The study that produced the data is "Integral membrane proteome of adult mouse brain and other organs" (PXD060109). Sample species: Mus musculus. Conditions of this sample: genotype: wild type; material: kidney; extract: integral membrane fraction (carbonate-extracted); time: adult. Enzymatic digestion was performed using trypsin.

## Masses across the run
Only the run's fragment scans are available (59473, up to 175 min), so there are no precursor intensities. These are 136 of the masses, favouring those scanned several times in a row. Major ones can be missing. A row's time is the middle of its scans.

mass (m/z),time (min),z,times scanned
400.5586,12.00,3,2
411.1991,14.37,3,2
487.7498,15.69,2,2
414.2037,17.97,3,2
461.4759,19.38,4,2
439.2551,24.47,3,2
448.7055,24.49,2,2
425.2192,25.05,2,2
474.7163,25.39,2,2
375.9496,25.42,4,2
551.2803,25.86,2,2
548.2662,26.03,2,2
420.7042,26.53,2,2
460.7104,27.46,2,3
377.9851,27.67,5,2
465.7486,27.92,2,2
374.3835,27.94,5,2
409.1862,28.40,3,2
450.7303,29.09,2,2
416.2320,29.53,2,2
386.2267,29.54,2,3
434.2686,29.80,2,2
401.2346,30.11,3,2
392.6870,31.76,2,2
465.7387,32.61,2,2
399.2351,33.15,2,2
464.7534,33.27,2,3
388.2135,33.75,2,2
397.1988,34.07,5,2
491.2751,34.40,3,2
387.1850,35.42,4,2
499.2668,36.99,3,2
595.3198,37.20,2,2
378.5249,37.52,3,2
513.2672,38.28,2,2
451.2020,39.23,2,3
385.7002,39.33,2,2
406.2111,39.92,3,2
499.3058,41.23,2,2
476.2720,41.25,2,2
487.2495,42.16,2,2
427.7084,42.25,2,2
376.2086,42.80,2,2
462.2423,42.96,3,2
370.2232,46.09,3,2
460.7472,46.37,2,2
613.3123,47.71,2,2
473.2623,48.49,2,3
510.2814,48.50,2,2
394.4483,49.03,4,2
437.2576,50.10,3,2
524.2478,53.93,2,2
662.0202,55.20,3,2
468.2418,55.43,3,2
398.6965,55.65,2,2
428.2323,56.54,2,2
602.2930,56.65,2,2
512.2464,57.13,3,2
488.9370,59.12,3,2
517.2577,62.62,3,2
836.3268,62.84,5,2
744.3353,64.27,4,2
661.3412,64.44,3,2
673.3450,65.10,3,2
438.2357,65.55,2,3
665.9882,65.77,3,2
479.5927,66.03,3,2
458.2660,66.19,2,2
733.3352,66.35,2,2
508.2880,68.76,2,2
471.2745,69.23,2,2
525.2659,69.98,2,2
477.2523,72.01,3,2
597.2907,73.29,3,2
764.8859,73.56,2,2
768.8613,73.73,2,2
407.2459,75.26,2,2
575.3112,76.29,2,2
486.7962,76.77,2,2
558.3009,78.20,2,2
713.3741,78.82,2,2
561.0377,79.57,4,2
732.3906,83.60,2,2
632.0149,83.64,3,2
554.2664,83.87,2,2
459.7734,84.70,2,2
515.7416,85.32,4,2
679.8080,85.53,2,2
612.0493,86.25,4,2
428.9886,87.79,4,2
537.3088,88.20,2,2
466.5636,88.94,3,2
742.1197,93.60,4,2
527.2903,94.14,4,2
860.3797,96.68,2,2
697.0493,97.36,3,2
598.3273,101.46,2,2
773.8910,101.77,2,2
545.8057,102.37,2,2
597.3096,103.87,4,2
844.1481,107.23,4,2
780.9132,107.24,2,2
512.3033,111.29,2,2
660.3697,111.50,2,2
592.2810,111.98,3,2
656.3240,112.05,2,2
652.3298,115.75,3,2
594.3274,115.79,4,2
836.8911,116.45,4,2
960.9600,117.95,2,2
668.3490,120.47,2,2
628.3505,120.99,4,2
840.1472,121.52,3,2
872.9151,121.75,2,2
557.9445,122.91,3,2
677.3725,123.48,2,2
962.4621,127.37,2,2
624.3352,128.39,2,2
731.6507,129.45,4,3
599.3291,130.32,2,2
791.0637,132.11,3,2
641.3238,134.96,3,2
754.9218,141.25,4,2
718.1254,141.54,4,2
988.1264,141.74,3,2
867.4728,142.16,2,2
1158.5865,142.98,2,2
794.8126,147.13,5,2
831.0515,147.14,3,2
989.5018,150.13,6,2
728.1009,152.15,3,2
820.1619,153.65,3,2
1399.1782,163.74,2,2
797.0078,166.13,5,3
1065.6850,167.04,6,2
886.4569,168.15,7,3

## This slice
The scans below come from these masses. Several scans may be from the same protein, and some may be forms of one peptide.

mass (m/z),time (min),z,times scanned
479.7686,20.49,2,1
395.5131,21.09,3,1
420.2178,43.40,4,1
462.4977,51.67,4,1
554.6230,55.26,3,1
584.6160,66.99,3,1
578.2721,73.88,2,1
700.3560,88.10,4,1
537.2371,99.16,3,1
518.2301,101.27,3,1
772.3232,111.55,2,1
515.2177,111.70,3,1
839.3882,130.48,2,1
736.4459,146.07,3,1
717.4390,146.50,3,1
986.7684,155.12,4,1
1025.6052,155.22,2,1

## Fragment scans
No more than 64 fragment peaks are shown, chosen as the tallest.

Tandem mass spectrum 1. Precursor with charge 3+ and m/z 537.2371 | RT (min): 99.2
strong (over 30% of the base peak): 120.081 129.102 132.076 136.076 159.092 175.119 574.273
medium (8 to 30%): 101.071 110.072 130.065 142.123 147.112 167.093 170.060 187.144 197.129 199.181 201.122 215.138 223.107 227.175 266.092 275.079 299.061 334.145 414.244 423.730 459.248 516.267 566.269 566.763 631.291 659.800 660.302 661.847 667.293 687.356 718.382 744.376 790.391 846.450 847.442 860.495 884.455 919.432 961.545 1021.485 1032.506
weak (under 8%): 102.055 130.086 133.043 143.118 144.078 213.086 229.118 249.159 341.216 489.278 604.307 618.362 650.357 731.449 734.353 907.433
Peak annotations:
175.12 y1
516.27 y3
631.29 y4
744.38 y5
907.43 y6
1021.49 y7
275.08 b2
566.27 y8-H2O++
566.76 y8-NH3++
659.80 y9-NH3++
101.07 imm. Q
110.07 imm. H
120.08 imm. F
133.04 imm. C(cam)
136.08 imm. Y
159.09 imm. W
660.30 y9-NH3++ 13C
ID: NC[Carbamidomethyl]WQNYLDFH[Carbamidomethyl]R
Estimated confidence: 65%
Next best: NC[Carbamidomethyl]WQNYLD[Carbamidomethyl]FHR (prob. 10%); something else (prob. 25%)

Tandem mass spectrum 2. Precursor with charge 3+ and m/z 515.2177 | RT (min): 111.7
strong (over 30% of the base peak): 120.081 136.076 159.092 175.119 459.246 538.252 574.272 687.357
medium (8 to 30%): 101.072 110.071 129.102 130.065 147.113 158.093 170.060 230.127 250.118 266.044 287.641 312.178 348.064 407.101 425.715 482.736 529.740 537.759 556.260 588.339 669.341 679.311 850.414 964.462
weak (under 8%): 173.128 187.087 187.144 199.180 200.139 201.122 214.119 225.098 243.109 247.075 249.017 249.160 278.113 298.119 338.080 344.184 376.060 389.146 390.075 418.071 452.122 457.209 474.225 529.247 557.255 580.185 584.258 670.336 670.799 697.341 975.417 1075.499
Peak annotations:
175.12 y1
312.18 y2
459.25 y3
230.13 y3++
574.27 y4
287.64 y4++
687.36 y5
344.18 y5++
850.41 y6
425.72 y6++
964.46 y7
482.74 y7++
266.04 b2
452.12 b3
580.19 b4
158.09 y1-NH3
556.26 y4-H2O
669.34 y5-H2O
670.34 y5-NH3
474.23 y7-NH3++
1075.50 y8-NH3
537.76 y8-H2O++
538.25 y8-NH3++
249.02 b2-NH3
243.11 internal QN
250.12 internal NY-CO
278.11 internal NY
338.08 internal C[Trioxidation]W
101.07 imm. Q
110.07 imm. H
120.08 imm. F
136.08 imm. Y
159.09 imm. W
ID: NC[Trioxidation]WQNYLDFHR
Estimated confidence: 90%

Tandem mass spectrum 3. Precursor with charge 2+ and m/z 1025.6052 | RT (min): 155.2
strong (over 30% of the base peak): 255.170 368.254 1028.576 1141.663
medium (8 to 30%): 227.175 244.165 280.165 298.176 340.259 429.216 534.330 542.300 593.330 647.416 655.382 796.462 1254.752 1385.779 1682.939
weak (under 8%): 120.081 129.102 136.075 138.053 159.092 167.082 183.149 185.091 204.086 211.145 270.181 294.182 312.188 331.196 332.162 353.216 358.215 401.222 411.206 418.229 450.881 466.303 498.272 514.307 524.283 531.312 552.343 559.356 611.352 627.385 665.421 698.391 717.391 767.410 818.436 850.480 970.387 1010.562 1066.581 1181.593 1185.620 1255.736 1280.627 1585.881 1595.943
Peak annotations:
244.17 y2
331.20 y3
418.23 y4
531.31 y5
717.39 y6
818.44 y7
1028.58 y9
1141.66 y10
1254.75 y11
1385.78 y12
1585.88 y14
1682.94 y15
255.17 b2
368.25 b3
552.34 b5
665.42 b6
796.46 b7
129.10 y1-H2O
1010.56 y9-H2O
534.33 b5-H2O
647.42 b6-H2O
227.18 a2
340.26 a3
167.08 internal PS-H2O
183.15 internal LP-CO
185.09 internal PS
211.15 internal LP
280.17 internal LPS-H2O
298.18 internal LPS
332.16 internal SLM
358.22 internal LML
429.22 internal PSLM
498.27 internal PLTW
542.30 internal PSLML
611.35 internal PLTWL
655.38 internal PSLMLL
698.39 internal PLTWLS
159.09 imm. W
ID: [Formyl]-IILPSLMLLPLTWLSSPK
Estimated confidence: 90%

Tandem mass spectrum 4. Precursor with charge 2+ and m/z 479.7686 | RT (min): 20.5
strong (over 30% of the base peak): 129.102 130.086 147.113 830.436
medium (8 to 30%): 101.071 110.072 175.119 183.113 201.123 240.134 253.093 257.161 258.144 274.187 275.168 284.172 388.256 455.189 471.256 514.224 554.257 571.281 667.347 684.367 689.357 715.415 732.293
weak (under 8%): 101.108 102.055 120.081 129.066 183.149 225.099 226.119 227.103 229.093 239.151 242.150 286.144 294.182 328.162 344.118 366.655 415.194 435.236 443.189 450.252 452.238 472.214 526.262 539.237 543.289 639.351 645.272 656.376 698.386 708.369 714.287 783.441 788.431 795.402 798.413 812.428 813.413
Peak annotations:
147.11 y1
275.17 y2
388.26 y3
715.42 y6
830.44 y7
472.21 b4
571.28 b5
286.14 b5++
684.37 b6
812.43 b7
129.10 y1-H2O
130.09 y1-NH3
257.16 y2-H2O
258.14 y2-NH3
698.39 y6-NH3
813.41 y7-NH3
226.12 b2-H2O
227.10 b2-NH3
455.19 b4-NH3
554.26 b5-NH3
667.35 b6-NH3
795.40 b7-NH3
101.11 a1
543.29 a5
656.38 a6
471.26 p-NH3++
229.09 internal NN
242.15 internal LQ
328.16 internal NNV
344.12 internal DNN
443.19 internal DNNV
101.07 imm. Q
ID: KDNNVLQK
Estimated confidence: 99%

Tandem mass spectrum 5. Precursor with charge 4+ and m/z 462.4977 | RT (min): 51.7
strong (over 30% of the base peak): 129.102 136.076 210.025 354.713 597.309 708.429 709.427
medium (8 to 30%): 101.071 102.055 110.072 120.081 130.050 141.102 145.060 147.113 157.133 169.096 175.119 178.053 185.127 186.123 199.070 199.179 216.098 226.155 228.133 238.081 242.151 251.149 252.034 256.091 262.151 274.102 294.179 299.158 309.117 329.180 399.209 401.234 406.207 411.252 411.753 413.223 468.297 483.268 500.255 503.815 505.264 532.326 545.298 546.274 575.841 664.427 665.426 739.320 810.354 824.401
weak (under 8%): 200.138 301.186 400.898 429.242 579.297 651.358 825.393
Peak annotations:
175.12 y1
413.22 y3
500.26 y4
597.31 y5
299.16 y5++
186.12 b2
651.36 b6
505.26 b9++
579.30 y5-H2O
169.10 b2-NH3
141.10 b3-H2O++
329.18 internal LTN
101.07 imm. Q
110.07 imm. H
ID: GKLTNHMINLQPSHTR
Estimated confidence: 90%

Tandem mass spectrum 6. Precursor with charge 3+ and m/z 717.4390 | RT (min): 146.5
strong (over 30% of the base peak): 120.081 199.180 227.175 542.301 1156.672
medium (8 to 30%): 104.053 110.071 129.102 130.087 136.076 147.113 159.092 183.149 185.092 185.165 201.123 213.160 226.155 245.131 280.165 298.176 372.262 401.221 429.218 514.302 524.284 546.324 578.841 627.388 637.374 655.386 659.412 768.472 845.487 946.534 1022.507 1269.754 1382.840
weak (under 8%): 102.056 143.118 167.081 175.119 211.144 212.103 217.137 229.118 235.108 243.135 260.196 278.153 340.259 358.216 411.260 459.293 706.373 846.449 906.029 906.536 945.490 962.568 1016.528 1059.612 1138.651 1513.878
Peak annotations:
147.11 y1
372.26 y3
459.29 y4
546.32 y5
659.41 y6
845.49 y7
946.53 y8
1059.61 y9
1156.67 y10
578.84 y10++
1269.75 y11
1382.84 y12
1513.88 y13
906.03 y16++
962.57 y17++
227.18 b2
340.26 b3
768.47 b7
129.10 y1-H2O
130.09 y1-NH3
1138.65 y10-H2O
199.18 a2
167.08 internal PS-H2O
183.15 internal LP-CO
185.09 internal PS
201.12 internal SL
211.14 internal LP
217.14 internal LM-CO
226.16 internal PK
245.13 internal LM
280.17 internal LPS-H2O
298.18 internal LPS
358.22 internal LML
401.22 internal LTW
411.26 internal ILPS
429.22 internal PSLM
514.30 internal LTWL
542.30 internal PSLML
655.39 internal PSLMLL
104.05 imm. M
159.09 imm. W
906.54 y16++ 13C
ID: IILPSLMLLPLTWLSSPKK
Estimated confidence: 99%

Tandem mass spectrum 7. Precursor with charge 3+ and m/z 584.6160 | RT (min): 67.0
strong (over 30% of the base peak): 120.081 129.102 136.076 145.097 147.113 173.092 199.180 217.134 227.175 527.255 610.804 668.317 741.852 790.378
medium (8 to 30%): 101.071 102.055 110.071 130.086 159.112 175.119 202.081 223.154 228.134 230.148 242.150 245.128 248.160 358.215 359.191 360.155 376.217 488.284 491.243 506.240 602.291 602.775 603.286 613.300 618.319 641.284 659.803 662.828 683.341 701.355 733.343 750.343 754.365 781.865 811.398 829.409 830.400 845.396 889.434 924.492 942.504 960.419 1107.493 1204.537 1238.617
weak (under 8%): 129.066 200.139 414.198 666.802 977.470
Peak annotations:
147.11 y1
248.16 y2
376.22 y3
491.24 y4
733.34 y6
830.40 y7
977.47 y8
610.80 y10++
668.32 y11++
741.85 y12++
790.38 y13++
527.26 y13+++
173.09 b2
129.10 y1-H2O
130.09 y1-NH3
230.15 y2-H2O
359.19 y3-NH3
602.29 y10-NH3++
659.80 y11-NH3++
781.87 y13-NH3++
145.10 a2
242.15 a3
217.13 internal PF-CO
245.13 internal PF
360.16 internal PFD
603.29 internal PFDSR
101.07 imm. Q
120.08 imm. F
ID: TAPFDSRFPNQN[Deamidated]QTK
Estimated confidence: 60%
Next best: TAPFDSRFPN[Deamidated]QNQTK (prob. 35%)

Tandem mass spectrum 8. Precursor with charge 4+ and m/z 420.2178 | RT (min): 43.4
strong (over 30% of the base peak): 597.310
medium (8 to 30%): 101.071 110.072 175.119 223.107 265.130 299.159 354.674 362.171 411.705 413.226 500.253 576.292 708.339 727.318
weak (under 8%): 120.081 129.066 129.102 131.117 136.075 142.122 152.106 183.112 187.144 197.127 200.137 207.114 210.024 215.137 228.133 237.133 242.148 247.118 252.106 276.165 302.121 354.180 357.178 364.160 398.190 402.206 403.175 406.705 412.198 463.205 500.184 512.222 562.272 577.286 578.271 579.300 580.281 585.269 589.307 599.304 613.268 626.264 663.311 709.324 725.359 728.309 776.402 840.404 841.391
Against scan 5, the neutral mass is about 169.12 Da lighter. Recurring here: that scan's y1, y3, y4, y5 and y5++.
Peak annotations:
175.12 y1
276.17 y2
413.23 y3
207.11 y3++
500.25 y4
597.31 y5
299.16 y5++
725.36 y6
215.14 b2
613.27 b5
840.40 b7
579.30 y5-H2O
580.28 y5-NH3
354.18 y6-H2O++
197.13 b2-H2O
708.34 b6-H2O
709.32 b6-NH3
354.67 b6-H2O++
776.40 b7-CH4SO
411.71 b7-H2O++
412.20 b7-NH3++
187.14 a2
200.14 internal IN-CO
228.13 internal IN
242.15 internal LQ
252.11 internal NH
512.22 internal NHM[Oxidation]I
101.07 imm. Q
110.07 imm. H
ID: LTNHM[Oxidation]INLQPSHTR
Estimated confidence: 95%

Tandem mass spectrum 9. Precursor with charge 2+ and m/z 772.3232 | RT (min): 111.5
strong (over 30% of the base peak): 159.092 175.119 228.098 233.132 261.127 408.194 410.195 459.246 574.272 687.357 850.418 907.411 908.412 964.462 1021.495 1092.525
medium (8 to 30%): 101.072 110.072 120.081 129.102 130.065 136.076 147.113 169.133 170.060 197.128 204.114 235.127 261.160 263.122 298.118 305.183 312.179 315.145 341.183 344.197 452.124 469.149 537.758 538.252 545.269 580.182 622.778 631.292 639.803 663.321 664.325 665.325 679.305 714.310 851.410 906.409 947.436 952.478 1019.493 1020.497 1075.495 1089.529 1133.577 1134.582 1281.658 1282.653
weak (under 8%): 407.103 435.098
The same neutral mass as scan 2, in a different charge state and at about the same time. The peaks in common include scan 2's b4, y1, y2, y3, y4, y5, y6 and y7.
Peak annotations:
175.12 y1
312.18 y2
459.25 y3
574.27 y4
687.36 y5
850.42 y6
964.46 y7
1092.53 y8
639.80 y9++
452.12 b3
580.18 b4
947.44 y7-NH3
1075.50 y8-NH3
537.76 y8-H2O++
538.25 y8-NH3++
631.29 y9-NH3++
435.10 b3-NH3
315.15 internal WQ
101.07 imm. Q
110.07 imm. H
120.08 imm. F
136.08 imm. Y
159.09 imm. W
ID: NC[Trioxidation]WQNYLDFHR
Estimated confidence: 90%

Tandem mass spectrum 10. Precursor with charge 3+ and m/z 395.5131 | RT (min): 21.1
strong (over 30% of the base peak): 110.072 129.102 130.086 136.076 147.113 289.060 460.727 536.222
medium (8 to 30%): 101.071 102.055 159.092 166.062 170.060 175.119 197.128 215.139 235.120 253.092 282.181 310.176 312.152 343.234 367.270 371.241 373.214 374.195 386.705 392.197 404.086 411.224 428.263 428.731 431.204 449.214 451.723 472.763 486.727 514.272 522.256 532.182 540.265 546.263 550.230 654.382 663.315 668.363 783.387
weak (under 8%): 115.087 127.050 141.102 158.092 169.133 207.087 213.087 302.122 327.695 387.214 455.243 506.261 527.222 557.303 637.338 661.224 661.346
Peak annotations:
147.11 y1
310.18 y2
411.22 y3
540.27 y4
668.36 y5
783.39 y6
392.20 y6++
460.73 y7++
536.22 y8++
129.10 y1-H2O
130.09 y1-NH3
522.26 y4-H2O
451.72 y7-H2O++
527.22 y8-H2O++
404.09 internal C[Trioxidation]HD
532.18 internal C[Trioxidation]HDK
102.06 imm. E
110.07 imm. H
136.08 imm. Y
ID: LC[Trioxidation]HDKETYK
Estimated confidence: 90%

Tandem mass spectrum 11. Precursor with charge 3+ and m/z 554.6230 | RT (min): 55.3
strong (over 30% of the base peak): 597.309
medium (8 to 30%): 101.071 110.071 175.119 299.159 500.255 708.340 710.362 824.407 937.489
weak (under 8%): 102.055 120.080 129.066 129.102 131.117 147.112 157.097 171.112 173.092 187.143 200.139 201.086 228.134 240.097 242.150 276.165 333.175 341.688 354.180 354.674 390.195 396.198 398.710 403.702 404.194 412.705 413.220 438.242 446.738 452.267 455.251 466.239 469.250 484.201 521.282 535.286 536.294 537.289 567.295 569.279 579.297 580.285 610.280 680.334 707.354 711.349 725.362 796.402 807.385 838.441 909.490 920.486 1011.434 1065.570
Relative to scan 8, the neutral mass is about 15.99 Da lighter. The peaks in common include that scan's y1, y2, y3, y4, y5, y5++ and y6. Shifted by that mass: scan 8's b7 to 824.41.
Peak annotations:
175.12 y1
276.17 y2
413.22 y3
500.26 y4
597.31 y5
299.16 y5++
725.36 y6
838.44 y7
466.24 b4
710.36 b6
824.41 b7
412.71 b7++
937.49 b8
469.25 b8++
396.20 y3-NH3
579.30 y5-H2O
580.29 y5-NH3
707.35 y6-H2O
708.34 y6-NH3
354.18 y6-H2O++
354.67 y6-NH3++
807.39 b7-NH3
403.70 b7-H2O++
404.19 b7-NH3++
187.14 a2
438.24 a4
909.49 a8
200.14 internal IN-CO
228.13 internal IN
242.15 internal LQ
101.07 imm. Q
110.07 imm. H
ID: LTNHMINLQPSHTR
Estimated confidence: 99%

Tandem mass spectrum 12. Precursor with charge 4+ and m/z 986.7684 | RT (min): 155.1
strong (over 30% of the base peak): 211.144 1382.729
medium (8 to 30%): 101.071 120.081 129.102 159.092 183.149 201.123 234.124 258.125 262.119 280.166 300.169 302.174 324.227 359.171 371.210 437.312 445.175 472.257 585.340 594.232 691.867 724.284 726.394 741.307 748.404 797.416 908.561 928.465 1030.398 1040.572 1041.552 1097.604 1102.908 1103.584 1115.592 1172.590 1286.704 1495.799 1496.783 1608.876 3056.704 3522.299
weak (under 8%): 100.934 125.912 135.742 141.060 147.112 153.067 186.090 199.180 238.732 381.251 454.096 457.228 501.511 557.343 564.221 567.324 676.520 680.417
Peak annotations:
147.11 y1
726.39 y6
797.42 y7
928.47 y8
1041.55 y9
1172.59 y10
1382.73 y12
691.87 y12++
1495.80 y13
748.40 y13++
1608.88 y14
1040.57 y18++
262.12 b2
594.23 b5
741.31 b6
1030.40 b9
129.10 y1-H2O
445.18 b4-H2O
724.28 b6-NH3
234.12 a2
183.15 internal PL-CO
201.12 internal LS
211.14 internal PL
258.13 internal AW
300.17 internal WL
324.23 internal PLI
359.17 internal TAW
371.21 internal AWL
437.31 internal PLII
472.26 internal LTAW
101.07 imm. Q
120.08 imm. F
159.09 imm. W
ID: NFSNMFSSDPLSTPLIILTAWLLPLMLMASQNHLK
Estimated confidence: 90%

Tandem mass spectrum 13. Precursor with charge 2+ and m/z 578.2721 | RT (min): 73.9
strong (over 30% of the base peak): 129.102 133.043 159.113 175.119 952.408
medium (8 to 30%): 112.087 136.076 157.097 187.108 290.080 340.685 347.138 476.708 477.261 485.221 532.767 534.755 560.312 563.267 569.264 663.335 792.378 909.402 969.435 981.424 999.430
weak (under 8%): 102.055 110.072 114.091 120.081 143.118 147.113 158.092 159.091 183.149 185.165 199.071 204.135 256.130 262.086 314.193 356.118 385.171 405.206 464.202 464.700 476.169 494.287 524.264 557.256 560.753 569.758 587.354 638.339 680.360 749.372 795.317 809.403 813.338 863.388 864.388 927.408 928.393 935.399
Peak annotations:
175.12 y1
494.29 y3
680.36 y4
340.69 y4++
809.40 y5
405.21 y5++
969.44 y6
485.22 y6++
534.76 y7++
187.11 b2
347.14 b3
981.42 b7
158.09 y1-NH3
314.19 y2-NH3
477.26 y3-NH3
663.34 y4-NH3
792.38 y5-NH3
952.41 y6-NH3
476.71 y6-NH3++
159.11 a2
569.26 p-H2O++
569.76 p-NH3++
262.09 internal C[Carbamidomethyl]E-CO
290.08 internal C[Carbamidomethyl]E
102.06 imm. E
112.09 imm. R-NH3
133.04 imm. C(cam)
136.08 imm. Y
159.09 imm. W
ID: SVC[Carbamidomethyl]EWYRR
Estimated confidence: 99%

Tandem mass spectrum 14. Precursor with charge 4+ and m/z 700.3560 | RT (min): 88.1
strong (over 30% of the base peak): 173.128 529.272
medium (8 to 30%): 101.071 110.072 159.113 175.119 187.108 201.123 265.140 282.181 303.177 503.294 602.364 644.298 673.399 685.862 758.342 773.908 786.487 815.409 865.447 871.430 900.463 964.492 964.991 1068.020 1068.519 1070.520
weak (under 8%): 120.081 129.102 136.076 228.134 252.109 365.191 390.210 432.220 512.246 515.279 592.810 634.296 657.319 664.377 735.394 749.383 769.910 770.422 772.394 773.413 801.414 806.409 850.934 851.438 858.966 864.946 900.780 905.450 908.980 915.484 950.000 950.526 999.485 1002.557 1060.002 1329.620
Peak annotations:
175.12 y1
303.18 y2
432.22 y3
529.27 y4
265.14 y4++
644.30 y5
758.34 y6
871.43 y7
999.49 y8
1070.52 y9
1329.62 y11
1068.02 y20++
187.11 b2
664.38 b6
685.86 b14++
735.39 b15++
815.41 b16++
864.95 b17++
900.46 b18++
964.49 b19++
512.25 y4-NH3
282.18 b3-H2O
806.41 b16-H2O++
159.11 a2
173.13 internal SL-CO
201.12 internal SL
228.13 internal IN
252.11 internal NH
365.19 internal INH
101.07 imm. Q
110.07 imm. H
865.45 b17++ 13C
964.99 b19++ 13C
1068.52 y20++ 13C
ID: VSLINHPGASGLSHVC[Carbamidomethyl]VAQLNDPEQR
Estimated confidence: 99%

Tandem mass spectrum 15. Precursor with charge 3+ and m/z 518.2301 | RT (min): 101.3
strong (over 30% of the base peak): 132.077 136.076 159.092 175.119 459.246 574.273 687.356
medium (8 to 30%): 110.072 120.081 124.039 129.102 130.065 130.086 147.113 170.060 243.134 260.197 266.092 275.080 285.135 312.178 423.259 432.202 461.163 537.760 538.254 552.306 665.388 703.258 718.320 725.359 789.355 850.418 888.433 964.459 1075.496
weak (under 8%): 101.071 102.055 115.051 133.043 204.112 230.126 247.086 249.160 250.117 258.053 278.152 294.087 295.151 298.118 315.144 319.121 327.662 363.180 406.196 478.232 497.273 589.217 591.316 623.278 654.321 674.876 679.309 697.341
Compared with scan 9, this peptide measures about 9.04 Da heavier. The peaks in common include that scan's y1, y2, y3, y4, y5, y6 and y7. Shifted by that mass: scan 9's b3 to 461.16, b4 to 589.22.
Peak annotations:
175.12 y1
312.18 y2
459.25 y3
230.13 y3++
574.27 y4
687.36 y5
850.42 y6
964.46 y7
275.08 b2
461.16 b3
589.22 b4
703.26 b5
295.15 y2-NH3
1075.50 y8-NH3
537.76 y8-H2O++
538.25 y8-NH3++
258.05 b2-NH3
247.09 a2
285.14 internal FH
315.14 internal WQ
101.07 imm. Q
110.07 imm. H
120.08 imm. F
133.04 imm. C(cam)
136.08 imm. Y
159.09 imm. W
ID: NC[Carbamidomethyl]WQNYLDFHR
Estimated confidence: 99%
Apparently also in the isolation window: GM[Oxidation]LREDAVLEYLK/3 at m/z 518.27, with y1 147.11, y2 260.20, y3 423.26, y5 665.39, b6 718.32, b7 789.36

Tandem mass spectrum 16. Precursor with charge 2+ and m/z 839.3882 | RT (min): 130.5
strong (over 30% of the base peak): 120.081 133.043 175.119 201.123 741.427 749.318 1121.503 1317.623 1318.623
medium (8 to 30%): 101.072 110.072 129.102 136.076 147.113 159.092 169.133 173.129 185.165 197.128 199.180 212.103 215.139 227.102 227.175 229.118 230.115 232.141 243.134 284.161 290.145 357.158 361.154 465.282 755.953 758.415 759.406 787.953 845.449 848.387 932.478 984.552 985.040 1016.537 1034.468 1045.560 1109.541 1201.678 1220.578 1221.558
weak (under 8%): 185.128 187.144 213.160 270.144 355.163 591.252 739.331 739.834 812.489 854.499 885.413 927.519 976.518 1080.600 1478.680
Peak annotations:
175.12 y1
290.15 y2
591.25 y4
749.32 y6
848.39 y7
1034.47 y8
1121.50 y9
1220.58 y10
1317.62 y11
739.33 y12++
201.12 b2
361.15 b3
173.13 a2
284.16 internal PVS
357.16 internal C[Carbamidomethyl]PV
133.04 imm. C(cam)
159.09 imm. W
739.83 y12++ 13C
1318.62 y11 13C
ID: SLC[Carbamidomethyl]PVSWVSAWDDR
Estimated confidence: 99%

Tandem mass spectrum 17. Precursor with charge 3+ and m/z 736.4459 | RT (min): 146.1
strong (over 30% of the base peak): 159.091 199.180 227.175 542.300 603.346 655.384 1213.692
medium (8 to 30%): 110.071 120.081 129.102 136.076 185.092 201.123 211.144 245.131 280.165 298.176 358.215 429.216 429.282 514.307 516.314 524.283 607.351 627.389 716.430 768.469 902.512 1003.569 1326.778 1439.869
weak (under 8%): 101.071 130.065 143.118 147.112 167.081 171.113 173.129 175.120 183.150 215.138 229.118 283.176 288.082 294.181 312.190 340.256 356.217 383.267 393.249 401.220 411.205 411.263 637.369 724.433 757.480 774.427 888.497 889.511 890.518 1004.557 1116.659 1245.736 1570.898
Against scan 6, the neutral mass is about 57.02 Da heavier. Shared peaks include that scan's b2, b3, b7 and y1. Shifted by that mass: that scan's y3 to 429.28, y4 to 516.31, y5 to 603.35, y6 to 716.43, y7 to 902.51.
Peak annotations:
147.11 y1
429.28 y3
516.31 y4
603.35 y5
716.43 y6
902.51 y7
1213.69 y10
607.35 y10++
1326.78 y11
1439.87 y12
1570.90 y13
227.18 b2
340.26 b3
768.47 b7
129.10 y1-H2O
655.38 y11-NH3++
199.18 a2
167.08 internal PS-H2O
173.13 internal SL-CO
183.15 internal LP-CO
185.09 internal PS
201.12 internal SL
211.14 internal LP
215.14 internal LT
245.13 internal LM
280.17 internal LPS-H2O
283.18 internal PK[Carbamidomethyl]
294.18 internal PLT-H2O
298.18 internal LPS
312.19 internal PLT
358.22 internal LML
401.22 internal LTW
411.26 internal ILPS
429.22 internal PSLM
542.30 internal PSLML
159.09 imm. W
ID: IILPSLMLLPLTWLSSPK[Carbamidomethyl]K
Estimated confidence: 75%
Next best: something else (prob. 25%)

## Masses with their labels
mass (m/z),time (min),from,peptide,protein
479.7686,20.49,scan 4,KDNNVLQK,Mtnd4
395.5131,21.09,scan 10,LC[Trioxidation]HDKETYK,Itm2b
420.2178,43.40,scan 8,LTNHM[Oxidation]INLQPSHTR,Mtnd4
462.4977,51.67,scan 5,GKLTNHMINLQPSHTR,Mtnd4
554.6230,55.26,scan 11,LTNHMINLQPSHTR,Mtnd4
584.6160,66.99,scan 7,TAPFDSRFPNQN[Deamidated]QTK (site uncertain),Cox6b1
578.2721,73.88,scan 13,SVC[Carbamidomethyl]EWYRR,Cox6b1
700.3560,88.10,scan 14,VSLINHPGASGLSHVC[Carbamidomethyl]VAQLNDPEQR,C2cd2
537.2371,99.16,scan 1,NC[Carbamidomethyl]WQNYLDFH[Carbamidomethyl]R (uncertain),"Cox6b1, if the peptide is right"
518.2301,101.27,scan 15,NC[Carbamidomethyl]WQNYLDFHR,Cox6b1
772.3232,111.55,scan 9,NC[Trioxidation]WQNYLDFHR,Cox6b1
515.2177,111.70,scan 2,NC[Trioxidation]WQNYLDFHR,Cox6b1
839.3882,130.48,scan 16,SLC[Carbamidomethyl]PVSWVSAWDDR,Cox6b1
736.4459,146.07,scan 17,IILPSLMLLPLTWLSSPK[Carbamidomethyl]K (uncertain),"Mtnd4, if the peptide is right"
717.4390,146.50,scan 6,IILPSLMLLPLTWLSSPKK,Mtnd4
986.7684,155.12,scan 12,NFSNMFSSDPLSTPLIILTAWLLPLMLMASQNHLK,Mtnd4
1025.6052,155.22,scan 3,[Formyl]-IILPSLMLLPLTWLSSPK,Mtnd4

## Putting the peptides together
- Scans 2, 7, 9, 13, 15 and 16: 4 peptides of Cytochrome c oxidase subunit 6B1 (Cox6b1, P56391). These scans cover residues 14-39, 52-59 and 63-76 of its 86 residues. Scan 1 may belong here too.
- Scans 3, 4, 5, 6, 8, 11 and 12: 6 peptides of NADH-ubiquinone oxidoreductase chain 4 (Mtnd4, P03911). These scans cover residues 4-22, 51-93 and 417-432 of its 459 residues. Scan 17 may belong here too.